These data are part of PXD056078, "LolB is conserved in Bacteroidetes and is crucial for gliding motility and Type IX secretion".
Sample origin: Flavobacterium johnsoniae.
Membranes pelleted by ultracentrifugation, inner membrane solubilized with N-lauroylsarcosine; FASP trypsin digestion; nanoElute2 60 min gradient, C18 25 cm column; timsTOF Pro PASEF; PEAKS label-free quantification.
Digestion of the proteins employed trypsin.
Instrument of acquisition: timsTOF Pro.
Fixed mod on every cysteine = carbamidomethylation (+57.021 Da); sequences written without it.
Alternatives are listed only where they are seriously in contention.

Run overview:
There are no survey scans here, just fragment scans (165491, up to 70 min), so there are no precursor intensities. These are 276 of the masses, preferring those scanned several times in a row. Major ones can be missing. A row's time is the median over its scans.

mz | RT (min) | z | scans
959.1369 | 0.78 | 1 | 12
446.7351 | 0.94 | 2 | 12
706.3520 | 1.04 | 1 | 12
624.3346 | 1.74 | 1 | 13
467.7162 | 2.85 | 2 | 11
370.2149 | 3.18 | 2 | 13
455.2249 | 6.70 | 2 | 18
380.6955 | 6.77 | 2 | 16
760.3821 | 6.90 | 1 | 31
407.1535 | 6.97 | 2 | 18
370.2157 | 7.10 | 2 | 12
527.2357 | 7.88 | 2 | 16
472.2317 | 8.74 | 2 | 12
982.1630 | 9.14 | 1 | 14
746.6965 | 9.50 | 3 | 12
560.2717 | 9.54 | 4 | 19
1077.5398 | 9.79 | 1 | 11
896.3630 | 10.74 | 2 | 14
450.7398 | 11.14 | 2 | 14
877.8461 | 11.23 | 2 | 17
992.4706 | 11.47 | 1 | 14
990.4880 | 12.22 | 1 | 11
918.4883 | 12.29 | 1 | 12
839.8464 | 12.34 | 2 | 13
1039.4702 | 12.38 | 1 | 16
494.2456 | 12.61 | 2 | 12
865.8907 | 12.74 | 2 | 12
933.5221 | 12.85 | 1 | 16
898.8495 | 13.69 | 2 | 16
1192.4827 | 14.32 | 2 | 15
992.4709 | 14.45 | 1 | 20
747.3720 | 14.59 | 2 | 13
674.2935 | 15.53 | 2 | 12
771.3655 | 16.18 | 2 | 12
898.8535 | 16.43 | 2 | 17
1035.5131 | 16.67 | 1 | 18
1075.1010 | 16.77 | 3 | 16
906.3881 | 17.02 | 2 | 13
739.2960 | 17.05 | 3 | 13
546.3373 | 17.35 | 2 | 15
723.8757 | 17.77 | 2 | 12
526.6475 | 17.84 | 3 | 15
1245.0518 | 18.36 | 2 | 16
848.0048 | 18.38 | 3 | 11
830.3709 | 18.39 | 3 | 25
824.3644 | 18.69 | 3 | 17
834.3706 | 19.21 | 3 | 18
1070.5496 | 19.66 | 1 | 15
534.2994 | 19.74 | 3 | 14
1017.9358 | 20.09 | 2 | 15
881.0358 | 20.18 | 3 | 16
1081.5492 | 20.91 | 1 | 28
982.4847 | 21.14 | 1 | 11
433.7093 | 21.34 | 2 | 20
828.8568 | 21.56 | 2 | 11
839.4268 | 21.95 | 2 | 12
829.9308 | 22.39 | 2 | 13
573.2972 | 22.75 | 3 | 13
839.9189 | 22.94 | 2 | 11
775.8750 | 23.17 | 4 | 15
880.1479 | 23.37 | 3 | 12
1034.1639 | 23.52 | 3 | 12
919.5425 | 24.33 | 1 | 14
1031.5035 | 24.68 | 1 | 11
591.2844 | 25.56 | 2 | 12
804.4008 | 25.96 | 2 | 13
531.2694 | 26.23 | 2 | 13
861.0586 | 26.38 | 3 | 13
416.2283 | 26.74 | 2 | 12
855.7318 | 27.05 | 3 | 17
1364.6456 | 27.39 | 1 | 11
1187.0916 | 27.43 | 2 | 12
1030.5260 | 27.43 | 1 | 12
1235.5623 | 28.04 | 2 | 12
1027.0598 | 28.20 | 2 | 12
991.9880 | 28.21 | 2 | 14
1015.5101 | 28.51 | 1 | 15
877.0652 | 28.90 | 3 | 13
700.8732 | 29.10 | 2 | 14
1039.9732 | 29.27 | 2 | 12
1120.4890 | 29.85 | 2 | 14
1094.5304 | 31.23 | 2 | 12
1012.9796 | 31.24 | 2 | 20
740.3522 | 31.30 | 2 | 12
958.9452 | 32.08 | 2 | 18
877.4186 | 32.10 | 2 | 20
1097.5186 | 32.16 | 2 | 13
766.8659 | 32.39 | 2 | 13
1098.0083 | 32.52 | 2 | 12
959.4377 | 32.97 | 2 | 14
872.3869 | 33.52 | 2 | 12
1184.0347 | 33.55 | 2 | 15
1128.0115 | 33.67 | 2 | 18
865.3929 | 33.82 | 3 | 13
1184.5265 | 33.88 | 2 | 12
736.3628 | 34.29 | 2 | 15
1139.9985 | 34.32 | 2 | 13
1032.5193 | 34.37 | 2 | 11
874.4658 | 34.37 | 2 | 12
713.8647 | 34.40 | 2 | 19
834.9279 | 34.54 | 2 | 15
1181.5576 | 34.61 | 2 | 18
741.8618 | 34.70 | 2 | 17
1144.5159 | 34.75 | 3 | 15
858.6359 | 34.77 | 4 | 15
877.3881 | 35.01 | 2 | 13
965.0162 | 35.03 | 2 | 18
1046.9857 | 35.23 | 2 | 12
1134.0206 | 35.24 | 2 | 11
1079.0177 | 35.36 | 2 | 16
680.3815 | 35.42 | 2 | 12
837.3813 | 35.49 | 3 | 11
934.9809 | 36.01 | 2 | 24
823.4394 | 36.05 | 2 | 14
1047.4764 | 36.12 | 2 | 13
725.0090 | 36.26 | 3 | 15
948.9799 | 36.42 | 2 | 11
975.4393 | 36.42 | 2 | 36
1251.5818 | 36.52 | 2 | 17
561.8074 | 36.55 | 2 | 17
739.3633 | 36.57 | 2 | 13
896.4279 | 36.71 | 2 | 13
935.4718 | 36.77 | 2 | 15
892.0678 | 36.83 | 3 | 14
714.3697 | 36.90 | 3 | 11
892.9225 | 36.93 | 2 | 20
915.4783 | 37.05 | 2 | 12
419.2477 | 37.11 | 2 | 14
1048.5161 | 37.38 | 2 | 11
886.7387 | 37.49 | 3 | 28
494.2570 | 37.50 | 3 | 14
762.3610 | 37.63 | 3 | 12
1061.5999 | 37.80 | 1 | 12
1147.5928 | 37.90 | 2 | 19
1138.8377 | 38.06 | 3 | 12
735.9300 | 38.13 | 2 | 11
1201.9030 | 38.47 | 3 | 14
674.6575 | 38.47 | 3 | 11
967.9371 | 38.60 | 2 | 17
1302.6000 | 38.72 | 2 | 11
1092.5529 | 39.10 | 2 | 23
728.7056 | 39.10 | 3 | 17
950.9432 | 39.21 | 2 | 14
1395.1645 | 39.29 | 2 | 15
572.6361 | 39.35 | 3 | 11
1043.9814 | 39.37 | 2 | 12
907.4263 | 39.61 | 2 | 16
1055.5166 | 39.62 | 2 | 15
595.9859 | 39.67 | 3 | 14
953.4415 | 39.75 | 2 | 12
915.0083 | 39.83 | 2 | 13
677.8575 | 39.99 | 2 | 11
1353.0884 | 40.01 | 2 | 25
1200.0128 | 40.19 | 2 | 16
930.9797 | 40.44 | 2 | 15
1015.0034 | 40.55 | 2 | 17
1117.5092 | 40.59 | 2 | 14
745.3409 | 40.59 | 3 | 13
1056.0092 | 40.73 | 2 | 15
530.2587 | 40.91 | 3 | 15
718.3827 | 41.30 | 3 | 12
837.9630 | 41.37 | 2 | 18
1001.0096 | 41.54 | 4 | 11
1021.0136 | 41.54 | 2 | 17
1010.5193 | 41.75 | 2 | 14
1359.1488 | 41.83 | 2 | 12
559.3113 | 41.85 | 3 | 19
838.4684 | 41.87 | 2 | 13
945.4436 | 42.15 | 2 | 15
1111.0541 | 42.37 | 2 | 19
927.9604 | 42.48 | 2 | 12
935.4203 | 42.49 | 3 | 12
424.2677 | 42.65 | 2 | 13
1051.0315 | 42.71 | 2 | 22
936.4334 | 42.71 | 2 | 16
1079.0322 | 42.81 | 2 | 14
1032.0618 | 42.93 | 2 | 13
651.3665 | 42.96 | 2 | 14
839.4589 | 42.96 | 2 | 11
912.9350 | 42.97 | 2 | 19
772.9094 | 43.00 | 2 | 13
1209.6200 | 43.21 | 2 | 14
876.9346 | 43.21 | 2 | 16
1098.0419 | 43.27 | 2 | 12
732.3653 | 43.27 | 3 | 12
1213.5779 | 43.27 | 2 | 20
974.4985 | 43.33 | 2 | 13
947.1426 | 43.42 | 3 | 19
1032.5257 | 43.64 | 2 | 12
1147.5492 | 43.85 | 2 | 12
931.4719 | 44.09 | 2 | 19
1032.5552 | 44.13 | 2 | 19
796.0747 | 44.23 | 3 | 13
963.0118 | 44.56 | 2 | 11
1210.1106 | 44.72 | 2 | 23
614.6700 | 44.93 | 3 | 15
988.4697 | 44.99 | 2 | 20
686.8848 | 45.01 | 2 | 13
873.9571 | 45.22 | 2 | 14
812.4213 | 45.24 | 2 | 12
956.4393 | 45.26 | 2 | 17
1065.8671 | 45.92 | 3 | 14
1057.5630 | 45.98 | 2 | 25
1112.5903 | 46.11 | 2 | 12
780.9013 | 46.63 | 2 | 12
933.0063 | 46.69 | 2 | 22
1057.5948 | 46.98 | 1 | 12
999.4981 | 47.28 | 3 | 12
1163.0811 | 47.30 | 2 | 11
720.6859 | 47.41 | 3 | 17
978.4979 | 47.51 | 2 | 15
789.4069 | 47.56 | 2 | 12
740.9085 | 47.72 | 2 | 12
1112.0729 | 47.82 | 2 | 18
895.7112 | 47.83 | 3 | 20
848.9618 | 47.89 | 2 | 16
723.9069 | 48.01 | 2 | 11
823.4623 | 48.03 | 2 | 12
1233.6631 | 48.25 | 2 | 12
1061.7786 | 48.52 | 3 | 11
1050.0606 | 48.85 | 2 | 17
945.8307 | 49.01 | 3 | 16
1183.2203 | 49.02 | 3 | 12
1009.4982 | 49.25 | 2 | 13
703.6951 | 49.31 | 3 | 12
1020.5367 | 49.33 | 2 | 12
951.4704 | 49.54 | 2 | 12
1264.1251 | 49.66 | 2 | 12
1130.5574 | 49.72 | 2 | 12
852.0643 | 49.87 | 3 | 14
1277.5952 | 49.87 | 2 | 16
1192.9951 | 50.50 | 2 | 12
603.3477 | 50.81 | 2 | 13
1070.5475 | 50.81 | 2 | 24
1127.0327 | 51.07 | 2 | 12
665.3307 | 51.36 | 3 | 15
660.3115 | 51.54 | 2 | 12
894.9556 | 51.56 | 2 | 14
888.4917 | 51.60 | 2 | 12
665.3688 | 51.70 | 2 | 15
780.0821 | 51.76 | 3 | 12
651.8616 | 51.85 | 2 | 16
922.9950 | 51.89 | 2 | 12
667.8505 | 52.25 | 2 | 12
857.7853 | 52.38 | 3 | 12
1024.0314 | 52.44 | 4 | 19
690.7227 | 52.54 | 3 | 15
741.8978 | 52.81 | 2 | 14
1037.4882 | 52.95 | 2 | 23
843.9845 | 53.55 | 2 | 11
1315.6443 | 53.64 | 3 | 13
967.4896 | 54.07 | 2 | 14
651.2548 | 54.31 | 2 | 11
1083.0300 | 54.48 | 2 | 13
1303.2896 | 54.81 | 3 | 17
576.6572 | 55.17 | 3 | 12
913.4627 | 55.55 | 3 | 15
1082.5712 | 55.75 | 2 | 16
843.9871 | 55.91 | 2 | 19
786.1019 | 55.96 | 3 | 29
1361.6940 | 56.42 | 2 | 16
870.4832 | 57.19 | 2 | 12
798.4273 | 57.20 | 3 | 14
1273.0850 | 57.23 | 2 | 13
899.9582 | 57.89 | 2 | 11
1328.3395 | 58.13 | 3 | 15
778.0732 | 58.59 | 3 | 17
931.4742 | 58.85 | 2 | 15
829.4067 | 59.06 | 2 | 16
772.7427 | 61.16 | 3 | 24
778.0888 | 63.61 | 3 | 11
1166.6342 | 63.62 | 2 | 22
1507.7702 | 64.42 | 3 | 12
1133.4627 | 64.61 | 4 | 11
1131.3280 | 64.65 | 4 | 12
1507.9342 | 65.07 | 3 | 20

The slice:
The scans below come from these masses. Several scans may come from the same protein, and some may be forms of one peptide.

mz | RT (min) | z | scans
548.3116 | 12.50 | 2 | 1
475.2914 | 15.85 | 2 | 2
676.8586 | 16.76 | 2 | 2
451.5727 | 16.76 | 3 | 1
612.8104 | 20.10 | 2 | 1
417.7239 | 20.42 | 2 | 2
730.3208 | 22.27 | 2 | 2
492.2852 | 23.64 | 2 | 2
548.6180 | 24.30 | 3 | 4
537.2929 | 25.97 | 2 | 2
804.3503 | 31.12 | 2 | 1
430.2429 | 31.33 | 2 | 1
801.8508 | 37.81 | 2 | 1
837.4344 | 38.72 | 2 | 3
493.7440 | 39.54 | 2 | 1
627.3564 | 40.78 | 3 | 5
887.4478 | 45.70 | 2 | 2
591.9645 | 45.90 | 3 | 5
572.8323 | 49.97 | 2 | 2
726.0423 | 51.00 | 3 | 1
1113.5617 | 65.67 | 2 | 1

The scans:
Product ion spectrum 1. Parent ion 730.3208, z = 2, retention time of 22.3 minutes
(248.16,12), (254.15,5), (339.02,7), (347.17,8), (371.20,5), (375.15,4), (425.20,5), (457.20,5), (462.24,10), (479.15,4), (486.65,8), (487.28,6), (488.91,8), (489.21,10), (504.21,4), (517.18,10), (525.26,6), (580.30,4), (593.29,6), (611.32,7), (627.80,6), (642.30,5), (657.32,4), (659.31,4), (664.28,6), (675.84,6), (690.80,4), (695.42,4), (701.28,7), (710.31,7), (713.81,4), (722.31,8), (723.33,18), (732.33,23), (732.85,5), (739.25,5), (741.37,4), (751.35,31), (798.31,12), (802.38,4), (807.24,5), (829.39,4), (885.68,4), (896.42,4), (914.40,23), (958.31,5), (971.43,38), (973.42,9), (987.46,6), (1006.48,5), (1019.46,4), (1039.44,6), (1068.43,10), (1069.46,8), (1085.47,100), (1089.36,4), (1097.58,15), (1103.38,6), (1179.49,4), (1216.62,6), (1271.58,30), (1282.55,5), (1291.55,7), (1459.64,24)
Call: GMSVNGYDSSDVTK (prob. 0.90)
Source protein: L-arabinose isomerase (araA, A5FKW3)
Ion assignments:
y2: 248.16
b5: 489.21
y7: 751.35
y8: 914.40
y9: 971.43
y10-NH3: 1068.43
y10: 1085.47
y12: 1271.58
p: 1459.64

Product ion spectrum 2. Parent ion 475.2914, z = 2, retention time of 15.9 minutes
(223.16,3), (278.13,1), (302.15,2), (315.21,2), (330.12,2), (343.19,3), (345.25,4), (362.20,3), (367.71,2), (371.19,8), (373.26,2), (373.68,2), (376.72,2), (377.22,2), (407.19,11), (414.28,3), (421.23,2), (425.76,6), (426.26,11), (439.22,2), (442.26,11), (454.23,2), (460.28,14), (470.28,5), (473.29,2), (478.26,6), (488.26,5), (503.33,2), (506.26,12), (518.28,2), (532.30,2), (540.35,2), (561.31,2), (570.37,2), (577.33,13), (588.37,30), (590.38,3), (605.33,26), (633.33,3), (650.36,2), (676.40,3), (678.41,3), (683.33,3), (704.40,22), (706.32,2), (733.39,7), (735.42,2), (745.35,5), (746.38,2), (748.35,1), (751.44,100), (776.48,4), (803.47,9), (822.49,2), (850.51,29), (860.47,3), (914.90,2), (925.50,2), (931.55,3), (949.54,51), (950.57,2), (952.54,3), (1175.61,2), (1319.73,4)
Call: VVYKDVVK (prob. 0.99)
Source protein: L-arabinose isomerase (araA, A5FKW3)
Ion assignments:
y3: 345.25
b3: 362.20
y6-NH3++: 367.71
int(YKD): 407.19
y7++: 425.76
y4: 460.28
int(VYKD): 506.26
y5-H2O: 570.37
a5: 577.33
y5: 588.37
b5: 605.33
a6: 676.40
b6: 704.40
y6: 751.44
b7: 803.47
y7: 850.51

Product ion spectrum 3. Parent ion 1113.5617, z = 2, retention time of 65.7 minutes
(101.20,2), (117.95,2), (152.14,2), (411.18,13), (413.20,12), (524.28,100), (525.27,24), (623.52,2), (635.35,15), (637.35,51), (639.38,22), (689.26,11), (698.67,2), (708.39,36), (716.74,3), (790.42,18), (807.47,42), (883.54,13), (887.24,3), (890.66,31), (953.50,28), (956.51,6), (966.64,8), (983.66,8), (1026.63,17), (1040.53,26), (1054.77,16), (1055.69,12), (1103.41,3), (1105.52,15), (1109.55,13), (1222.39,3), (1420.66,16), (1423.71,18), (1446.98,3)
Call: (pyro)-QLADLLAVYESSYNLTDSLK (prob. 0.90)
Source protein: L-arabinose isomerase (araA, A5FKW3)
Ion assignments:
b4: 411.18
b5: 524.28
b6: 637.35
b7: 708.39
y7: 790.42
b8: 807.47
y8: 953.50
y9: 1040.53
y10-H2O: 1109.55

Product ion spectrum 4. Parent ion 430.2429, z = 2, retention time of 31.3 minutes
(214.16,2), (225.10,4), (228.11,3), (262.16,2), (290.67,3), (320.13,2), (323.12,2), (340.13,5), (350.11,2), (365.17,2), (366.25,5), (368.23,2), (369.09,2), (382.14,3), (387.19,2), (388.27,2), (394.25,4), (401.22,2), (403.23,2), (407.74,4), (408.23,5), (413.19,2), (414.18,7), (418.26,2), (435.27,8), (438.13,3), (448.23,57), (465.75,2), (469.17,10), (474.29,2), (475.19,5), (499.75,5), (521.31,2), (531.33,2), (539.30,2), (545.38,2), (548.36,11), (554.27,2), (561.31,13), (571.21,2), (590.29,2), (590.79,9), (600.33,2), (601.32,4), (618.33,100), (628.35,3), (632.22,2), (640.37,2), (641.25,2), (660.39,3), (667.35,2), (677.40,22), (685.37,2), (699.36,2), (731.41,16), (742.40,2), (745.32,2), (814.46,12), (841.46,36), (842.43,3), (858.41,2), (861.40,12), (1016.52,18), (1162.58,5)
Call: QLGIWSR (prob. 0.99)
Source protein: L-arabinose isomerase (araA, A5FKW3)
Ion assignments:
a2: 214.16
y2: 262.16
b4-H2O: 394.25
y3: 448.23
y4: 561.31
y5-H2O: 600.33
y5-NH3: 601.32
y5: 618.33
b6-H2O: 667.35
b6: 685.37
y6: 731.41

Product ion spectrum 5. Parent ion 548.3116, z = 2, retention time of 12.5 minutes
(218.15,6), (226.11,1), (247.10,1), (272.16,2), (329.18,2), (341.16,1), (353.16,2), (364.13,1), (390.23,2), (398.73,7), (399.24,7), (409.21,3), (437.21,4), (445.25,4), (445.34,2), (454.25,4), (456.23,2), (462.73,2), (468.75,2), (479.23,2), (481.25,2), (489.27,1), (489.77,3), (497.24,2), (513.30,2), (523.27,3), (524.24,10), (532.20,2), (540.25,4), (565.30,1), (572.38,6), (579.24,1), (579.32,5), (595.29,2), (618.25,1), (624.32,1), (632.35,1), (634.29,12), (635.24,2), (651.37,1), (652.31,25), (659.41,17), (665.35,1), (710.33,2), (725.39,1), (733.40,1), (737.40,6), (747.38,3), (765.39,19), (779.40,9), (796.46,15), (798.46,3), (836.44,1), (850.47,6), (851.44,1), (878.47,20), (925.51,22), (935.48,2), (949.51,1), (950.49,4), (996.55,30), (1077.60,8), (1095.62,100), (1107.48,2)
Call: VAEHSQIIAK (prob. 0.99)
Source protein: L-arabinose isomerase (araA, A5FKW3)
Ion assignments:
y2: 218.15
a3: 272.16
int(SQI): 329.18
y7++: 398.73
y7++ isotope: 399.24
b4: 437.21
y8-H2O++: 454.25
y9-H2O++: 489.77
b5: 524.24
y5: 572.38
b6-H2O: 634.29
b6: 652.31
y6: 659.41
b7-H2O: 747.38
b7: 765.39
y7: 796.46
a8: 850.47
b8: 878.47
y8: 925.51
b9: 949.51
y9: 996.55
p: 1095.62

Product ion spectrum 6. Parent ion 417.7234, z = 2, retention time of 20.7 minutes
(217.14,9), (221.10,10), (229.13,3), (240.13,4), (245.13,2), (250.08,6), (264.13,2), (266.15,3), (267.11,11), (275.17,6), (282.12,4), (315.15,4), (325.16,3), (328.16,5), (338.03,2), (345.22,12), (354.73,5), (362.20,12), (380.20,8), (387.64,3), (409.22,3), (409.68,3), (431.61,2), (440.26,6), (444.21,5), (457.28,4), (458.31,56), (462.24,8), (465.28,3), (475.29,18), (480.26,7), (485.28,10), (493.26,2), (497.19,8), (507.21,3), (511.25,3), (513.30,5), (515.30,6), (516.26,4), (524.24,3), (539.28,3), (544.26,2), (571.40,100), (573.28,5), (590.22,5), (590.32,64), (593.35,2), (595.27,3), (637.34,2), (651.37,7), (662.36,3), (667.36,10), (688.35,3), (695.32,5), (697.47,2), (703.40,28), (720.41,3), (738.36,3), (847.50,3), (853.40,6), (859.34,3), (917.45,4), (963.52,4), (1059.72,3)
Call: MIDISQK (prob. 0.99)
Source protein: L-arabinose isomerase (araA, A5FKW3)
Ion assignments:
a2: 217.14
b2: 245.13
y2: 275.17
y3: 362.20
p-NH3++: 409.22
int(DISQ): 444.21
y4-H2O: 457.28
y4: 475.29
y5: 590.32
y6: 703.40

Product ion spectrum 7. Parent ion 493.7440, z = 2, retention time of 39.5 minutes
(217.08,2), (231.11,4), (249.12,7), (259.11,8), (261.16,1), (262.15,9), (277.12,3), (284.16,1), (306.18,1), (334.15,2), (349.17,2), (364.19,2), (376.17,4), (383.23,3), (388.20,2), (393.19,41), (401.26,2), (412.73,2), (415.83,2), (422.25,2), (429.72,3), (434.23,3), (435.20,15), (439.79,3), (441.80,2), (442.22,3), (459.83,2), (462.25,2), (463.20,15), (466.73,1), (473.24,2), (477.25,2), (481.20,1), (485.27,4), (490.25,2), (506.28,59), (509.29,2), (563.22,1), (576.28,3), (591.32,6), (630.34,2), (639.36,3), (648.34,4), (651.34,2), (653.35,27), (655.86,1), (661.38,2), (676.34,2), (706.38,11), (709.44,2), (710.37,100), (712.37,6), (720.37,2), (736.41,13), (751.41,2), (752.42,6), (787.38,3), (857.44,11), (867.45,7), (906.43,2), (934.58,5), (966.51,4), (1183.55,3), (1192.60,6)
Call: EFGFIMSR (prob. 0.99)
Source protein: L-arabinose isomerase (araA, A5FKW3)
Ion assignments:
a2: 249.12
b2-H2O: 259.11
int(FI): 261.16
y2: 262.15
b2: 277.12
y3-NH3: 376.17
y3: 393.19
b4-H2O: 463.20
b4: 481.20
y4: 506.28
b5-H2O: 576.28
y5: 653.35
y6: 710.37
y7: 857.44

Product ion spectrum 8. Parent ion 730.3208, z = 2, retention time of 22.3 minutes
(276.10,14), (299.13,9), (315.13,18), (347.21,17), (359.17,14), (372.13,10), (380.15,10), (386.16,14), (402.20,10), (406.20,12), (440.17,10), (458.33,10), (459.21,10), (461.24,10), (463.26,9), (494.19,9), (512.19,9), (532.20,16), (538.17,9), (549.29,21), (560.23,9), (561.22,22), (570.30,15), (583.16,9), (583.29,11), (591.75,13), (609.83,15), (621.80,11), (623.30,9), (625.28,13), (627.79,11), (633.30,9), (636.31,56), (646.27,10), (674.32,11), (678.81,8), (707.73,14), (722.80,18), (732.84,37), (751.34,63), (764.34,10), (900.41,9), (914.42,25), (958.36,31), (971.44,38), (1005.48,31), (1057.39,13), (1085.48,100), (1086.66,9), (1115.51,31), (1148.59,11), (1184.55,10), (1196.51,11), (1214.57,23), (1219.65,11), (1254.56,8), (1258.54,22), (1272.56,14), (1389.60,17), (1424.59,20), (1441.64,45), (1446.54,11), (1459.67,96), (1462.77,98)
Same precursor as scan 1 and at about the same time. The peaks in common include scan 1's y7, y8, y9 and y10.
Call: GMSVNGYDSSDVTK (prob. 0.99)
Source protein: L-arabinose isomerase (araA, A5FKW3)
Ion assignments:
b3: 276.10
y5: 549.29
y12-NH3++: 627.79
y6: 636.31
y7: 751.34
y8: 914.42
y9: 971.44
y10: 1085.48
y11: 1184.55
y12-NH3: 1254.56

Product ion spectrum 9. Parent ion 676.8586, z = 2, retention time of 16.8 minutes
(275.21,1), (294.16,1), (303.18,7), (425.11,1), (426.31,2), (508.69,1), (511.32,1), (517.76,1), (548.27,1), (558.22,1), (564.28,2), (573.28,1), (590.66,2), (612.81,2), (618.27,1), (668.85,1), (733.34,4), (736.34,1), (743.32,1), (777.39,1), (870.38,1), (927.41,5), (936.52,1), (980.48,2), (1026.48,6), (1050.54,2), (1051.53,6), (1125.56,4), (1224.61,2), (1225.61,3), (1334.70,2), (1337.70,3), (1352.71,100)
Call: KVVVGHWEDQR (prob. 0.99)
Source protein: L-arabinose isomerase (araA, A5FKW3)
Ion assignments:
int(VGH): 294.16
y2: 303.18
b4: 426.31
y10++: 612.81
y5: 733.34
y6: 870.38
y7: 927.41
y8: 1026.48
b9: 1050.54
y9: 1125.56
y10: 1224.61
p: 1352.71

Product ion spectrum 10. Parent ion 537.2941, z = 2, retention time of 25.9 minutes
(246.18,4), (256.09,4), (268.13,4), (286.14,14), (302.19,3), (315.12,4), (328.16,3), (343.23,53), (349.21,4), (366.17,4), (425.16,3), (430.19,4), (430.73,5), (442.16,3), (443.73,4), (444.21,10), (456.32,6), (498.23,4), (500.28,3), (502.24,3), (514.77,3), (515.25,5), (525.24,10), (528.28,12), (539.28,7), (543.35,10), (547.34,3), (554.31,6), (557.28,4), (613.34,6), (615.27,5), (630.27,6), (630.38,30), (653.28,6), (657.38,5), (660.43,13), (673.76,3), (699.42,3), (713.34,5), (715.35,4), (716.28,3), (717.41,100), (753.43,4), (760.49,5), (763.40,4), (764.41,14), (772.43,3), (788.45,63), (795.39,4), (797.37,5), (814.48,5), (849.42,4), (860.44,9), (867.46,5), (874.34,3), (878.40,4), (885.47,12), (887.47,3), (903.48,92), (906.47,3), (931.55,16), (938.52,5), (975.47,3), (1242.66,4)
Call: GLDASSSIPVK (prob. 0.99)
Source protein: L-arabinose isomerase (araA, A5FKW3)
Ion assignments:
y2: 246.18
b3-H2O: 268.13
b3: 286.14
y3: 343.23
y9-NH3++: 443.73
b5: 444.21
y4: 456.32
y10-NH3++: 500.28
p-H2O++: 528.28
y5: 543.35
y6: 630.38
y7-H2O: 699.42
b8-H2O: 713.34
y7: 717.41
y8: 788.45
y9-H2O: 885.47
y9: 903.48

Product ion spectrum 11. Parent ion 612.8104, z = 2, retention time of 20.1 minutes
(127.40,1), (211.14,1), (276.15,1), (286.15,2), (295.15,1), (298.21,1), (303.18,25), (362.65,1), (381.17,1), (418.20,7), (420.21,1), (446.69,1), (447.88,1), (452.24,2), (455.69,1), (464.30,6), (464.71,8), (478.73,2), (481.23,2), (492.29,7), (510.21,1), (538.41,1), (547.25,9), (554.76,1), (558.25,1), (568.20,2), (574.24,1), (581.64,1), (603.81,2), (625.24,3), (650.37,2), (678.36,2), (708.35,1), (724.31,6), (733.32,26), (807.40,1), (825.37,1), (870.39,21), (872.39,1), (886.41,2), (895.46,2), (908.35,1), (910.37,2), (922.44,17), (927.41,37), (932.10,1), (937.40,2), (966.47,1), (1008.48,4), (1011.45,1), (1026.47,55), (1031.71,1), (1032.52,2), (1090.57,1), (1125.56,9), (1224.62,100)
Compared with scan 9, the neutral mass is about 128.10 Da lighter. Shared peaks include scan 9's y2, y5, y6, y7, y8 and y9. Moved by the same mass: that scan's b4 to 298.21 (b3 here), b9 to 922.44 (b8 here).
Call: VVVGHWEDQR (prob. 0.99)
Source protein: L-arabinose isomerase (araA, A5FKW3)
Ion assignments:
y2-NH3: 286.15
b3: 298.21
y2: 303.18
y3: 418.20
y7-NH3++: 455.69
a5: 464.30
b5: 492.29
int(GHWE): 510.21
y4: 547.25
y9-NH3++: 554.76
p-H2O++: 603.81
b6: 678.36
y5: 733.32
b7: 807.40
y6: 870.39
y7-NH3: 910.37
b8: 922.44
y7: 927.41
y8-H2O: 1008.48
y8: 1026.47
y9: 1125.56
p: 1224.62

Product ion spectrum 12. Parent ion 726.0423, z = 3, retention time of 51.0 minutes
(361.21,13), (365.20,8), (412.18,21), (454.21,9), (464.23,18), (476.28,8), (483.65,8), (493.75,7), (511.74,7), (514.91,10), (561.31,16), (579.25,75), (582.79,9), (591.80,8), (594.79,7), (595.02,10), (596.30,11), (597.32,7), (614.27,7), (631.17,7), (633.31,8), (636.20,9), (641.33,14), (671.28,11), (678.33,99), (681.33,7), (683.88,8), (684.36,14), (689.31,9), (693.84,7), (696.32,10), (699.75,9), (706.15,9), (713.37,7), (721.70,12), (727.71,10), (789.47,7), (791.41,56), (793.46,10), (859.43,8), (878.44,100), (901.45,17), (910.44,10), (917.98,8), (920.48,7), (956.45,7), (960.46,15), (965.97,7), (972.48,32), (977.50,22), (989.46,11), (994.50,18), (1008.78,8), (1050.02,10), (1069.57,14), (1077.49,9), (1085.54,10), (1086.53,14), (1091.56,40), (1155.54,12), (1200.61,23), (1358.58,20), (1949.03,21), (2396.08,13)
Call: LVFNSPAGDAINVSLVDMGTR (prob. 0.99)
Source protein: L-arabinose isomerase (araA, A5FKW3)
Ion assignments:
int(PAGDA): 412.18
y4: 464.23
b5: 561.31
y5: 579.25
b6-NH3: 641.33
y6: 678.33
y7: 791.41
y8: 878.44
b9: 901.45
y9-NH3: 960.46
b10: 972.48
y9: 977.50
y10: 1091.56

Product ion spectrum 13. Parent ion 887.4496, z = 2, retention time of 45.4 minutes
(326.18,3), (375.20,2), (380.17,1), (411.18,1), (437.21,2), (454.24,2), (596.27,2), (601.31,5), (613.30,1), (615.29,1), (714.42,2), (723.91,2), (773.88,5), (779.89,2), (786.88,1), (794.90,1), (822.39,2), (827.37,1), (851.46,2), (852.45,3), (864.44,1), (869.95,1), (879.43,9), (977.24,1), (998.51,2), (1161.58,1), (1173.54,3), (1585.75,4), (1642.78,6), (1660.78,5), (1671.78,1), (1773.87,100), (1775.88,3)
Call: INANEAYFHLFQHGL (prob. 0.90)
Source protein: L-arabinose isomerase (araA, A5FKW3)
Ion assignments:
y3: 326.18
y4-NH3: 437.21
y4: 454.24
b6-NH3: 596.27
y5: 601.31
b6: 613.30
y13++: 773.88
y14-NH3++: 822.39
y7: 851.46
y8: 998.51
y9: 1161.58
b13: 1585.75
b14: 1642.78
y14: 1660.78
p: 1773.87

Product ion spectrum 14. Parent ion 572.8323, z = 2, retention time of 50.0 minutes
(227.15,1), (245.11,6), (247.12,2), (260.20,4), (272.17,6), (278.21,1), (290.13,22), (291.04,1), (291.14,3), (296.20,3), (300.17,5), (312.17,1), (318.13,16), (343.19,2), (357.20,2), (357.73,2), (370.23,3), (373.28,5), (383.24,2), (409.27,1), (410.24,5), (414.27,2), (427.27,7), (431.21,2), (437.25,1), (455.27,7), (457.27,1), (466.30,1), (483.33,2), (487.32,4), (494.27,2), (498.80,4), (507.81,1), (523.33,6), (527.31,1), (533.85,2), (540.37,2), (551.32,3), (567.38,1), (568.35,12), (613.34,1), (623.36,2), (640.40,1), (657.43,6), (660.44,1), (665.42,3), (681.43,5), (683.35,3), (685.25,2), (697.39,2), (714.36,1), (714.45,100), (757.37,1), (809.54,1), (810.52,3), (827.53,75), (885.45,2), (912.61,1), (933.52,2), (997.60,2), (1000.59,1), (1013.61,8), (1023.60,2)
Call: MWIGGLNILK (prob. 0.99)
Source protein: L-arabinose isomerase (araA, A5FKW3)
Ion assignments:
y2: 260.20
a2: 290.13
b2: 318.13
y7++: 357.73
y3: 373.28
y8++: 414.27
b3: 431.21
y4: 487.32
y9-NH3++: 498.80
y6-NH3: 640.40
y6: 657.43
y7: 714.45
y8-NH3: 810.52
y8: 827.53
b8: 885.45
y9: 1013.61

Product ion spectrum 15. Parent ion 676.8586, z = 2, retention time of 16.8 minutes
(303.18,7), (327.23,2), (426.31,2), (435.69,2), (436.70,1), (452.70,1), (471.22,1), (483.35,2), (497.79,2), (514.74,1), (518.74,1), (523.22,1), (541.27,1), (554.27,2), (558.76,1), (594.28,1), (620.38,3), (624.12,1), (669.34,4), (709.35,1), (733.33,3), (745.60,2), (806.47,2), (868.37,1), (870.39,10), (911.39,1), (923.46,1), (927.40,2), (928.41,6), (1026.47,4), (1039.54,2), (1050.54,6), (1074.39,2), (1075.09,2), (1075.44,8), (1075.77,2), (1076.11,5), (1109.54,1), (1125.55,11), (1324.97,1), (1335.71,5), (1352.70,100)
Same precursor as scan 9 and at about the same time. The peaks in common include that scan's b4, b9, y2, y5, y6, y7, y8 and y9.
Call: KVVVGHWEDQR (prob. 0.99)
Source protein: L-arabinose isomerase (araA, A5FKW3)
Ion assignments:
y2: 303.18
b4: 426.31
y6++: 435.69
y9-H2O++: 554.27
b6: 620.38
y5: 733.33
b7: 806.47
y6: 870.39
y7: 927.40
y8: 1026.47
b9: 1050.54
y9: 1125.55
p: 1352.70

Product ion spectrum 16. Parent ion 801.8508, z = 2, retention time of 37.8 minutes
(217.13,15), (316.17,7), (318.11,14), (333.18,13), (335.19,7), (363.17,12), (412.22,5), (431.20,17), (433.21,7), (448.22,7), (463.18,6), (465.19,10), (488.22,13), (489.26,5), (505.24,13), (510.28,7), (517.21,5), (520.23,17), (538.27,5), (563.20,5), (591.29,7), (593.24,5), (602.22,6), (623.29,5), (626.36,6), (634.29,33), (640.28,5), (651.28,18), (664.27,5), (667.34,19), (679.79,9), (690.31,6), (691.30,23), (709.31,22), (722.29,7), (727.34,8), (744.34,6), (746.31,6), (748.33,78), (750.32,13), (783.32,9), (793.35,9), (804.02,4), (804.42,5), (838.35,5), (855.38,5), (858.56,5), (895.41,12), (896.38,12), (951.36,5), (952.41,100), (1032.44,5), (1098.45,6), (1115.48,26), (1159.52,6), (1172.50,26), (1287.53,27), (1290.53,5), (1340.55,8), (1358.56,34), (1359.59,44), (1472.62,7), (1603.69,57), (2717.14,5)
Call: LMADGYGFGGEGDWK (prob. 0.99)
Source protein: L-arabinose isomerase (araA, A5FKW3)
Ion assignments:
a2: 217.13
b3: 316.17
int(MAD): 318.11
b4: 431.20
y3: 448.22
b5: 488.22
y4: 505.24
y5: 634.29
b6: 651.28
y13++: 679.79
y6: 691.30
y7: 748.33
p-NH3++: 793.35
b8: 855.38
y8: 895.41
y9: 952.41
b11: 1098.45
y10: 1115.48
y11: 1172.50
y12: 1287.53
y13-H2O: 1340.55
y13: 1358.56

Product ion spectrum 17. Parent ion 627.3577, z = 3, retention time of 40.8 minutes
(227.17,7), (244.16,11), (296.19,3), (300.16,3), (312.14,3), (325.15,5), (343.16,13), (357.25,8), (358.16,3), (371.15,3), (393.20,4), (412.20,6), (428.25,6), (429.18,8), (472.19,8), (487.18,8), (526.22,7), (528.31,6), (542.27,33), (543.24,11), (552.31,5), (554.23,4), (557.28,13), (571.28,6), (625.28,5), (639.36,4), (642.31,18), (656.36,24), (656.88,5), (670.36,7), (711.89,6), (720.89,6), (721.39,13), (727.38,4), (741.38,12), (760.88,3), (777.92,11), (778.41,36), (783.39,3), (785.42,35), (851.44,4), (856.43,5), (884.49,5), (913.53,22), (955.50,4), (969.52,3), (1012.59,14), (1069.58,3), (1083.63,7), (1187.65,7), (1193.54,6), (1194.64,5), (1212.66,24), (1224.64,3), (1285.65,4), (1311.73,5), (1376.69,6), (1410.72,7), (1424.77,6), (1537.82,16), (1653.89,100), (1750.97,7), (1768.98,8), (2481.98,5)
Call: LIVNEVEAVKPMAELPK (prob. 0.99)
Source protein: L-arabinose isomerase (araA, A5FKW3)
Ion assignments:
b2: 227.17
y2: 244.16
int(VEA): 300.16
int(VNE): 343.16
y3: 357.25
int(EVE): 358.16
int(EAVK): 428.25
b5-NH3: 552.31
y12++: 656.36
y6-H2O: 670.36
y13-H2O++: 711.89
y13++: 720.89
y14++: 777.92
y7: 785.42
b8-NH3: 851.44
y8: 913.53
y9: 1012.59
y10: 1083.63
y11-H2O: 1194.64
y11: 1212.66
y12: 1311.73
y14-NH3: 1537.82
y15: 1653.89

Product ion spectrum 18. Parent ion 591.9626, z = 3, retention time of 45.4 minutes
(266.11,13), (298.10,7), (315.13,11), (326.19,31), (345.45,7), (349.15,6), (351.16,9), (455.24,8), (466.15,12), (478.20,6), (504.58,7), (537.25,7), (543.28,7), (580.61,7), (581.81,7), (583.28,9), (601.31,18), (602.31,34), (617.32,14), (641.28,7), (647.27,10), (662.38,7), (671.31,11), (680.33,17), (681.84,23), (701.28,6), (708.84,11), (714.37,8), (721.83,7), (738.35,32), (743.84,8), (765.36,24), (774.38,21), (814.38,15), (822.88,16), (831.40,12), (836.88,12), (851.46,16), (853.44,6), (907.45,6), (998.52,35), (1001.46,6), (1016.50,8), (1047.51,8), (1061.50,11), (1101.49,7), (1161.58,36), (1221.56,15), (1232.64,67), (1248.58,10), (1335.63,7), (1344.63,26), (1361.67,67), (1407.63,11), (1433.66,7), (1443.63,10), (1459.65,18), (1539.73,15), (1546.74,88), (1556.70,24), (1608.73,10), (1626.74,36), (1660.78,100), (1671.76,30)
Same neutral mass as scan 13, in a different charge state and at about the same time. The peaks in common include that scan's y3, y5, y7, y8, y9 and y14.
Call: INANEAYFHLFQHGL (prob. 0.99)
Source protein: L-arabinose isomerase (araA, A5FKW3)
Ion assignments:
int(ANE): 315.13
y3: 326.19
y5: 601.31
y12++: 738.35
y13-NH3++: 765.36
y7: 851.46
y8: 998.52
y9: 1161.58
y11-NH3: 1344.63
y11: 1361.67
y13: 1546.74
y14: 1660.78

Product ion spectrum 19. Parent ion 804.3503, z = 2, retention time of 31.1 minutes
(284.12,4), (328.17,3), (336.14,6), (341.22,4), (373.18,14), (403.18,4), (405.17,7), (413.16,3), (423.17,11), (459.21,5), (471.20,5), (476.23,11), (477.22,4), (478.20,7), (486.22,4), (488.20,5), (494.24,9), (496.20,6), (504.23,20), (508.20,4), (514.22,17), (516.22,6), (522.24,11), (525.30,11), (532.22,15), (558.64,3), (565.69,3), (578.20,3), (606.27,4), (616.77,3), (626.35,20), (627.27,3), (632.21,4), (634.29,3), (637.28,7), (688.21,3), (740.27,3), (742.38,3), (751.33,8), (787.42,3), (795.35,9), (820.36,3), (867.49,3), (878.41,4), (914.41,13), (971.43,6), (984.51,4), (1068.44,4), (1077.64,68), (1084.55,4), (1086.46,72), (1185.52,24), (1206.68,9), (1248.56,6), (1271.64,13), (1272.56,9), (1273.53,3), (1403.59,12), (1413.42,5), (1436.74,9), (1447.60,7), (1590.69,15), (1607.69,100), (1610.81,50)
Call: FGMSVN(deam)GYDSSDVTK (prob. 0.90)
Source protein: L-arabinose isomerase (araA, A5FKW3)
Ion assignments:
b3: 336.14
int(SDVT): 403.18
b4-H2O: 405.17
b4: 423.17
y9-H2O++: 477.22
y9++: 486.22
a5: 494.24
b5-H2O: 504.23
b5: 522.24
p-H2O++: 795.35
y8: 914.41
y9: 971.43
y10-H2O: 1068.44
y10: 1086.46
y11: 1185.52
y12: 1272.56
y13: 1403.59
p: 1607.69

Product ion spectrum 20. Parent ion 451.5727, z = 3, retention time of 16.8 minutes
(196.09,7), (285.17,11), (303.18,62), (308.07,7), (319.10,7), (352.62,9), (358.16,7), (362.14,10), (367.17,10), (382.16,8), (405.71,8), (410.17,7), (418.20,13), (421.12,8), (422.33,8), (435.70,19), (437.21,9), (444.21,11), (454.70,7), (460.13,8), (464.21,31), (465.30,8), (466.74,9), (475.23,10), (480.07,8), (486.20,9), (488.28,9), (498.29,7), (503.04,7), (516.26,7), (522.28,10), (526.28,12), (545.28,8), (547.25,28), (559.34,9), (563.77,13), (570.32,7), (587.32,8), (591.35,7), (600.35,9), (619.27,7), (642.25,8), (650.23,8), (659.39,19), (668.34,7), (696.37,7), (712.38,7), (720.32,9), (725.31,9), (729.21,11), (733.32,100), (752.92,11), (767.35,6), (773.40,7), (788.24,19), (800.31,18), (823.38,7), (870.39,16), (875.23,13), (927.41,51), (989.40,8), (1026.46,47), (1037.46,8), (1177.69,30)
Same neutral mass as scan 9, at another charge and at about the same time. The peaks in common include scan 9's y2, y5, y6, y7 and y8.
Call: KVVVGHWEDQR (prob. 0.99)
Source protein: L-arabinose isomerase (araA, A5FKW3)
Ion assignments:
y2-H2O: 285.17
y2: 303.18
y5-H2O++: 358.16
y5++: 367.17
y3: 418.20
y6++: 435.70
y7++: 464.21
y4: 547.25
y5: 733.32
y6: 870.39
y7: 927.41
y8: 1026.46

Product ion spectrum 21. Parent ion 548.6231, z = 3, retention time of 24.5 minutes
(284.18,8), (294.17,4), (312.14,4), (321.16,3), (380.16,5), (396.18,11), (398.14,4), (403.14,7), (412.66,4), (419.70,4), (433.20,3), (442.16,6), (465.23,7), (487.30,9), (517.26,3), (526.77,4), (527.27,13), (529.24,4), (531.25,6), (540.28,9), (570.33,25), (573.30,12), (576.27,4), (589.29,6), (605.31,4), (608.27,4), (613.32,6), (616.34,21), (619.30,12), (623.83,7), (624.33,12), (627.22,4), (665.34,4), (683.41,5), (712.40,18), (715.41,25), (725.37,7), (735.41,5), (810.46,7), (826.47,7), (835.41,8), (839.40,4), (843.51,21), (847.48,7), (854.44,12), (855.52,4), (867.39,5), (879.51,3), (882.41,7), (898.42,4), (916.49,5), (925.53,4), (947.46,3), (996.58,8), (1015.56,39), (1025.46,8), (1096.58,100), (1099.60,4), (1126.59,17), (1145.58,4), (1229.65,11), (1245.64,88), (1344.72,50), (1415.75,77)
Call: EVAVTEGDKVEAQIR (prob. 0.99)
Source protein: L-arabinose isomerase (araA, A5FKW3)
Ion assignments:
b9++: 465.23
y4: 487.30
y5: 616.34
y6: 715.41
y7-NH3: 826.47
y7: 843.51
y9: 1015.56
y10-H2O: 1126.59
y11: 1245.64
y12: 1344.72
y13: 1415.75

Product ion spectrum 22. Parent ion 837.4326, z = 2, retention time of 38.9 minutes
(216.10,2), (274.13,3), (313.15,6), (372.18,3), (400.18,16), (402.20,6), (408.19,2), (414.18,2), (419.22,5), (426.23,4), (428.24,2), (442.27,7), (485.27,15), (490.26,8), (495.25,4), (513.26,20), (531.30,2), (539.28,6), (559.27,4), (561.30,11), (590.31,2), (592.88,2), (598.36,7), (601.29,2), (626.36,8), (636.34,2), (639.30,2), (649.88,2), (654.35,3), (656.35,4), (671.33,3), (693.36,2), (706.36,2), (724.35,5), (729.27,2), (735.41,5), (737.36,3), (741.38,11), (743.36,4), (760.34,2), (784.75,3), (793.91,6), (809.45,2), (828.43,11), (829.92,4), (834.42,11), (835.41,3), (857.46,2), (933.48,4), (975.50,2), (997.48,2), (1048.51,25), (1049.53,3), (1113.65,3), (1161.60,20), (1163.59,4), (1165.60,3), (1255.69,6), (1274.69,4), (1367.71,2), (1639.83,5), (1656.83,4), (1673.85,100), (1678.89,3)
Call: SPSQILDVCLAANSAK (prob. 0.99)
Source protein: L-arabinose isomerase (araA, A5FKW3)
Ion assignments:
int(SQ): 216.10
int(PSQ): 313.15
b4: 400.18
y4-NH3: 402.20
y4: 419.22
int(PSQI): 426.23
int(SQIL): 442.27
a5: 485.27
y5: 490.26
b5-H2O: 495.25
b5: 513.26
y6: 561.30
a6: 598.36
b6: 626.36
int(PSQILD): 654.35
y13-NH3++: 693.36
b7-NH3: 724.35
b7: 741.38
y15++: 793.91
p-H2O++: 828.43
y8: 834.42
y9: 933.48
y10: 1048.51
y11: 1161.60
y12: 1274.69
p: 1673.85

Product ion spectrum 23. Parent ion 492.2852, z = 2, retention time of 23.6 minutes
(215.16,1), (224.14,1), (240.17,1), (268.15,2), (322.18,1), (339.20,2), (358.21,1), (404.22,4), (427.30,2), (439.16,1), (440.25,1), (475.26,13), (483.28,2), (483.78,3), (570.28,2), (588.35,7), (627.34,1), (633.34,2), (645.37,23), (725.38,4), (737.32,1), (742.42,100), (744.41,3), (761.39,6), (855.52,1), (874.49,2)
Call: QLPGIATQR (prob. 0.99)
Source protein: L-arabinose isomerase (araA, A5FKW3)
Ion assignments:
b3: 339.20
y3: 404.22
int(PGIAT): 440.25
y4: 475.26
p-H2O++: 483.28
y5: 588.35
y6: 645.37
y7: 742.42

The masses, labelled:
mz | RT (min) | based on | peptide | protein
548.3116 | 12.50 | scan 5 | VAEHSQIIAK | araA
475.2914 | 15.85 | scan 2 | VVYKDVVK | araA
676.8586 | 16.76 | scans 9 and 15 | KVVVGHWEDQR | araA
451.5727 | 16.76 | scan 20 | KVVVGHWEDQR | araA
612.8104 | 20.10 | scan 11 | VVVGHWEDQR | araA
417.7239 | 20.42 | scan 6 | MIDISQK | araA
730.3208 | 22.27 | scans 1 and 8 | GMSVNGYDSSDVTK | araA
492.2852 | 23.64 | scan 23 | QLPGIATQR | araA
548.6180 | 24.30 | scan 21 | EVAVTEGDKVEAQIR | araA
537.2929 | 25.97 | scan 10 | GLDASSSIPVK | araA
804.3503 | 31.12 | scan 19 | FGMSVN(deam)GYDSSDVTK | araA
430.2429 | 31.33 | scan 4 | QLGIWSR | araA
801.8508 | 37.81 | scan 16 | LMADGYGFGGEGDWK | araA
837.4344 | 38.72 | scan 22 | SPSQILDVCLAANSAK | araA
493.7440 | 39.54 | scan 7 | EFGFIMSR | araA
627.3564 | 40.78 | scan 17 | LIVNEVEAVKPMAELPK | araA
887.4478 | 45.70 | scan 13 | INANEAYFHLFQHGL | araA
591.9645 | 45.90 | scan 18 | INANEAYFHLFQHGL | araA
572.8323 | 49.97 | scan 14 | MWIGGLNILK | araA
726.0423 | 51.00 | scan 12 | LVFNSPAGDAINVSLVDMGTR | araA
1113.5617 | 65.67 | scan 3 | (pyro)-QLADLLAVYESSYNLTDSLK | araA

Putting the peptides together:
- Scans 1, 2, 3, 4, 5, 6, 7, 8, 9, 10, 11, 12, 13, 14, 15, 16, 17, 18, 19, 20, 21, 22 and 23: 19 peptides of L-arabinose isomerase (araA, A5FKW3). These scans cover residues 1-7, 27-71, 88-97, 132-139, 145-155, 159-165, 187-216, 225-244, 287-310, 381-401, 404-420 and 488-502 of its 502 residues.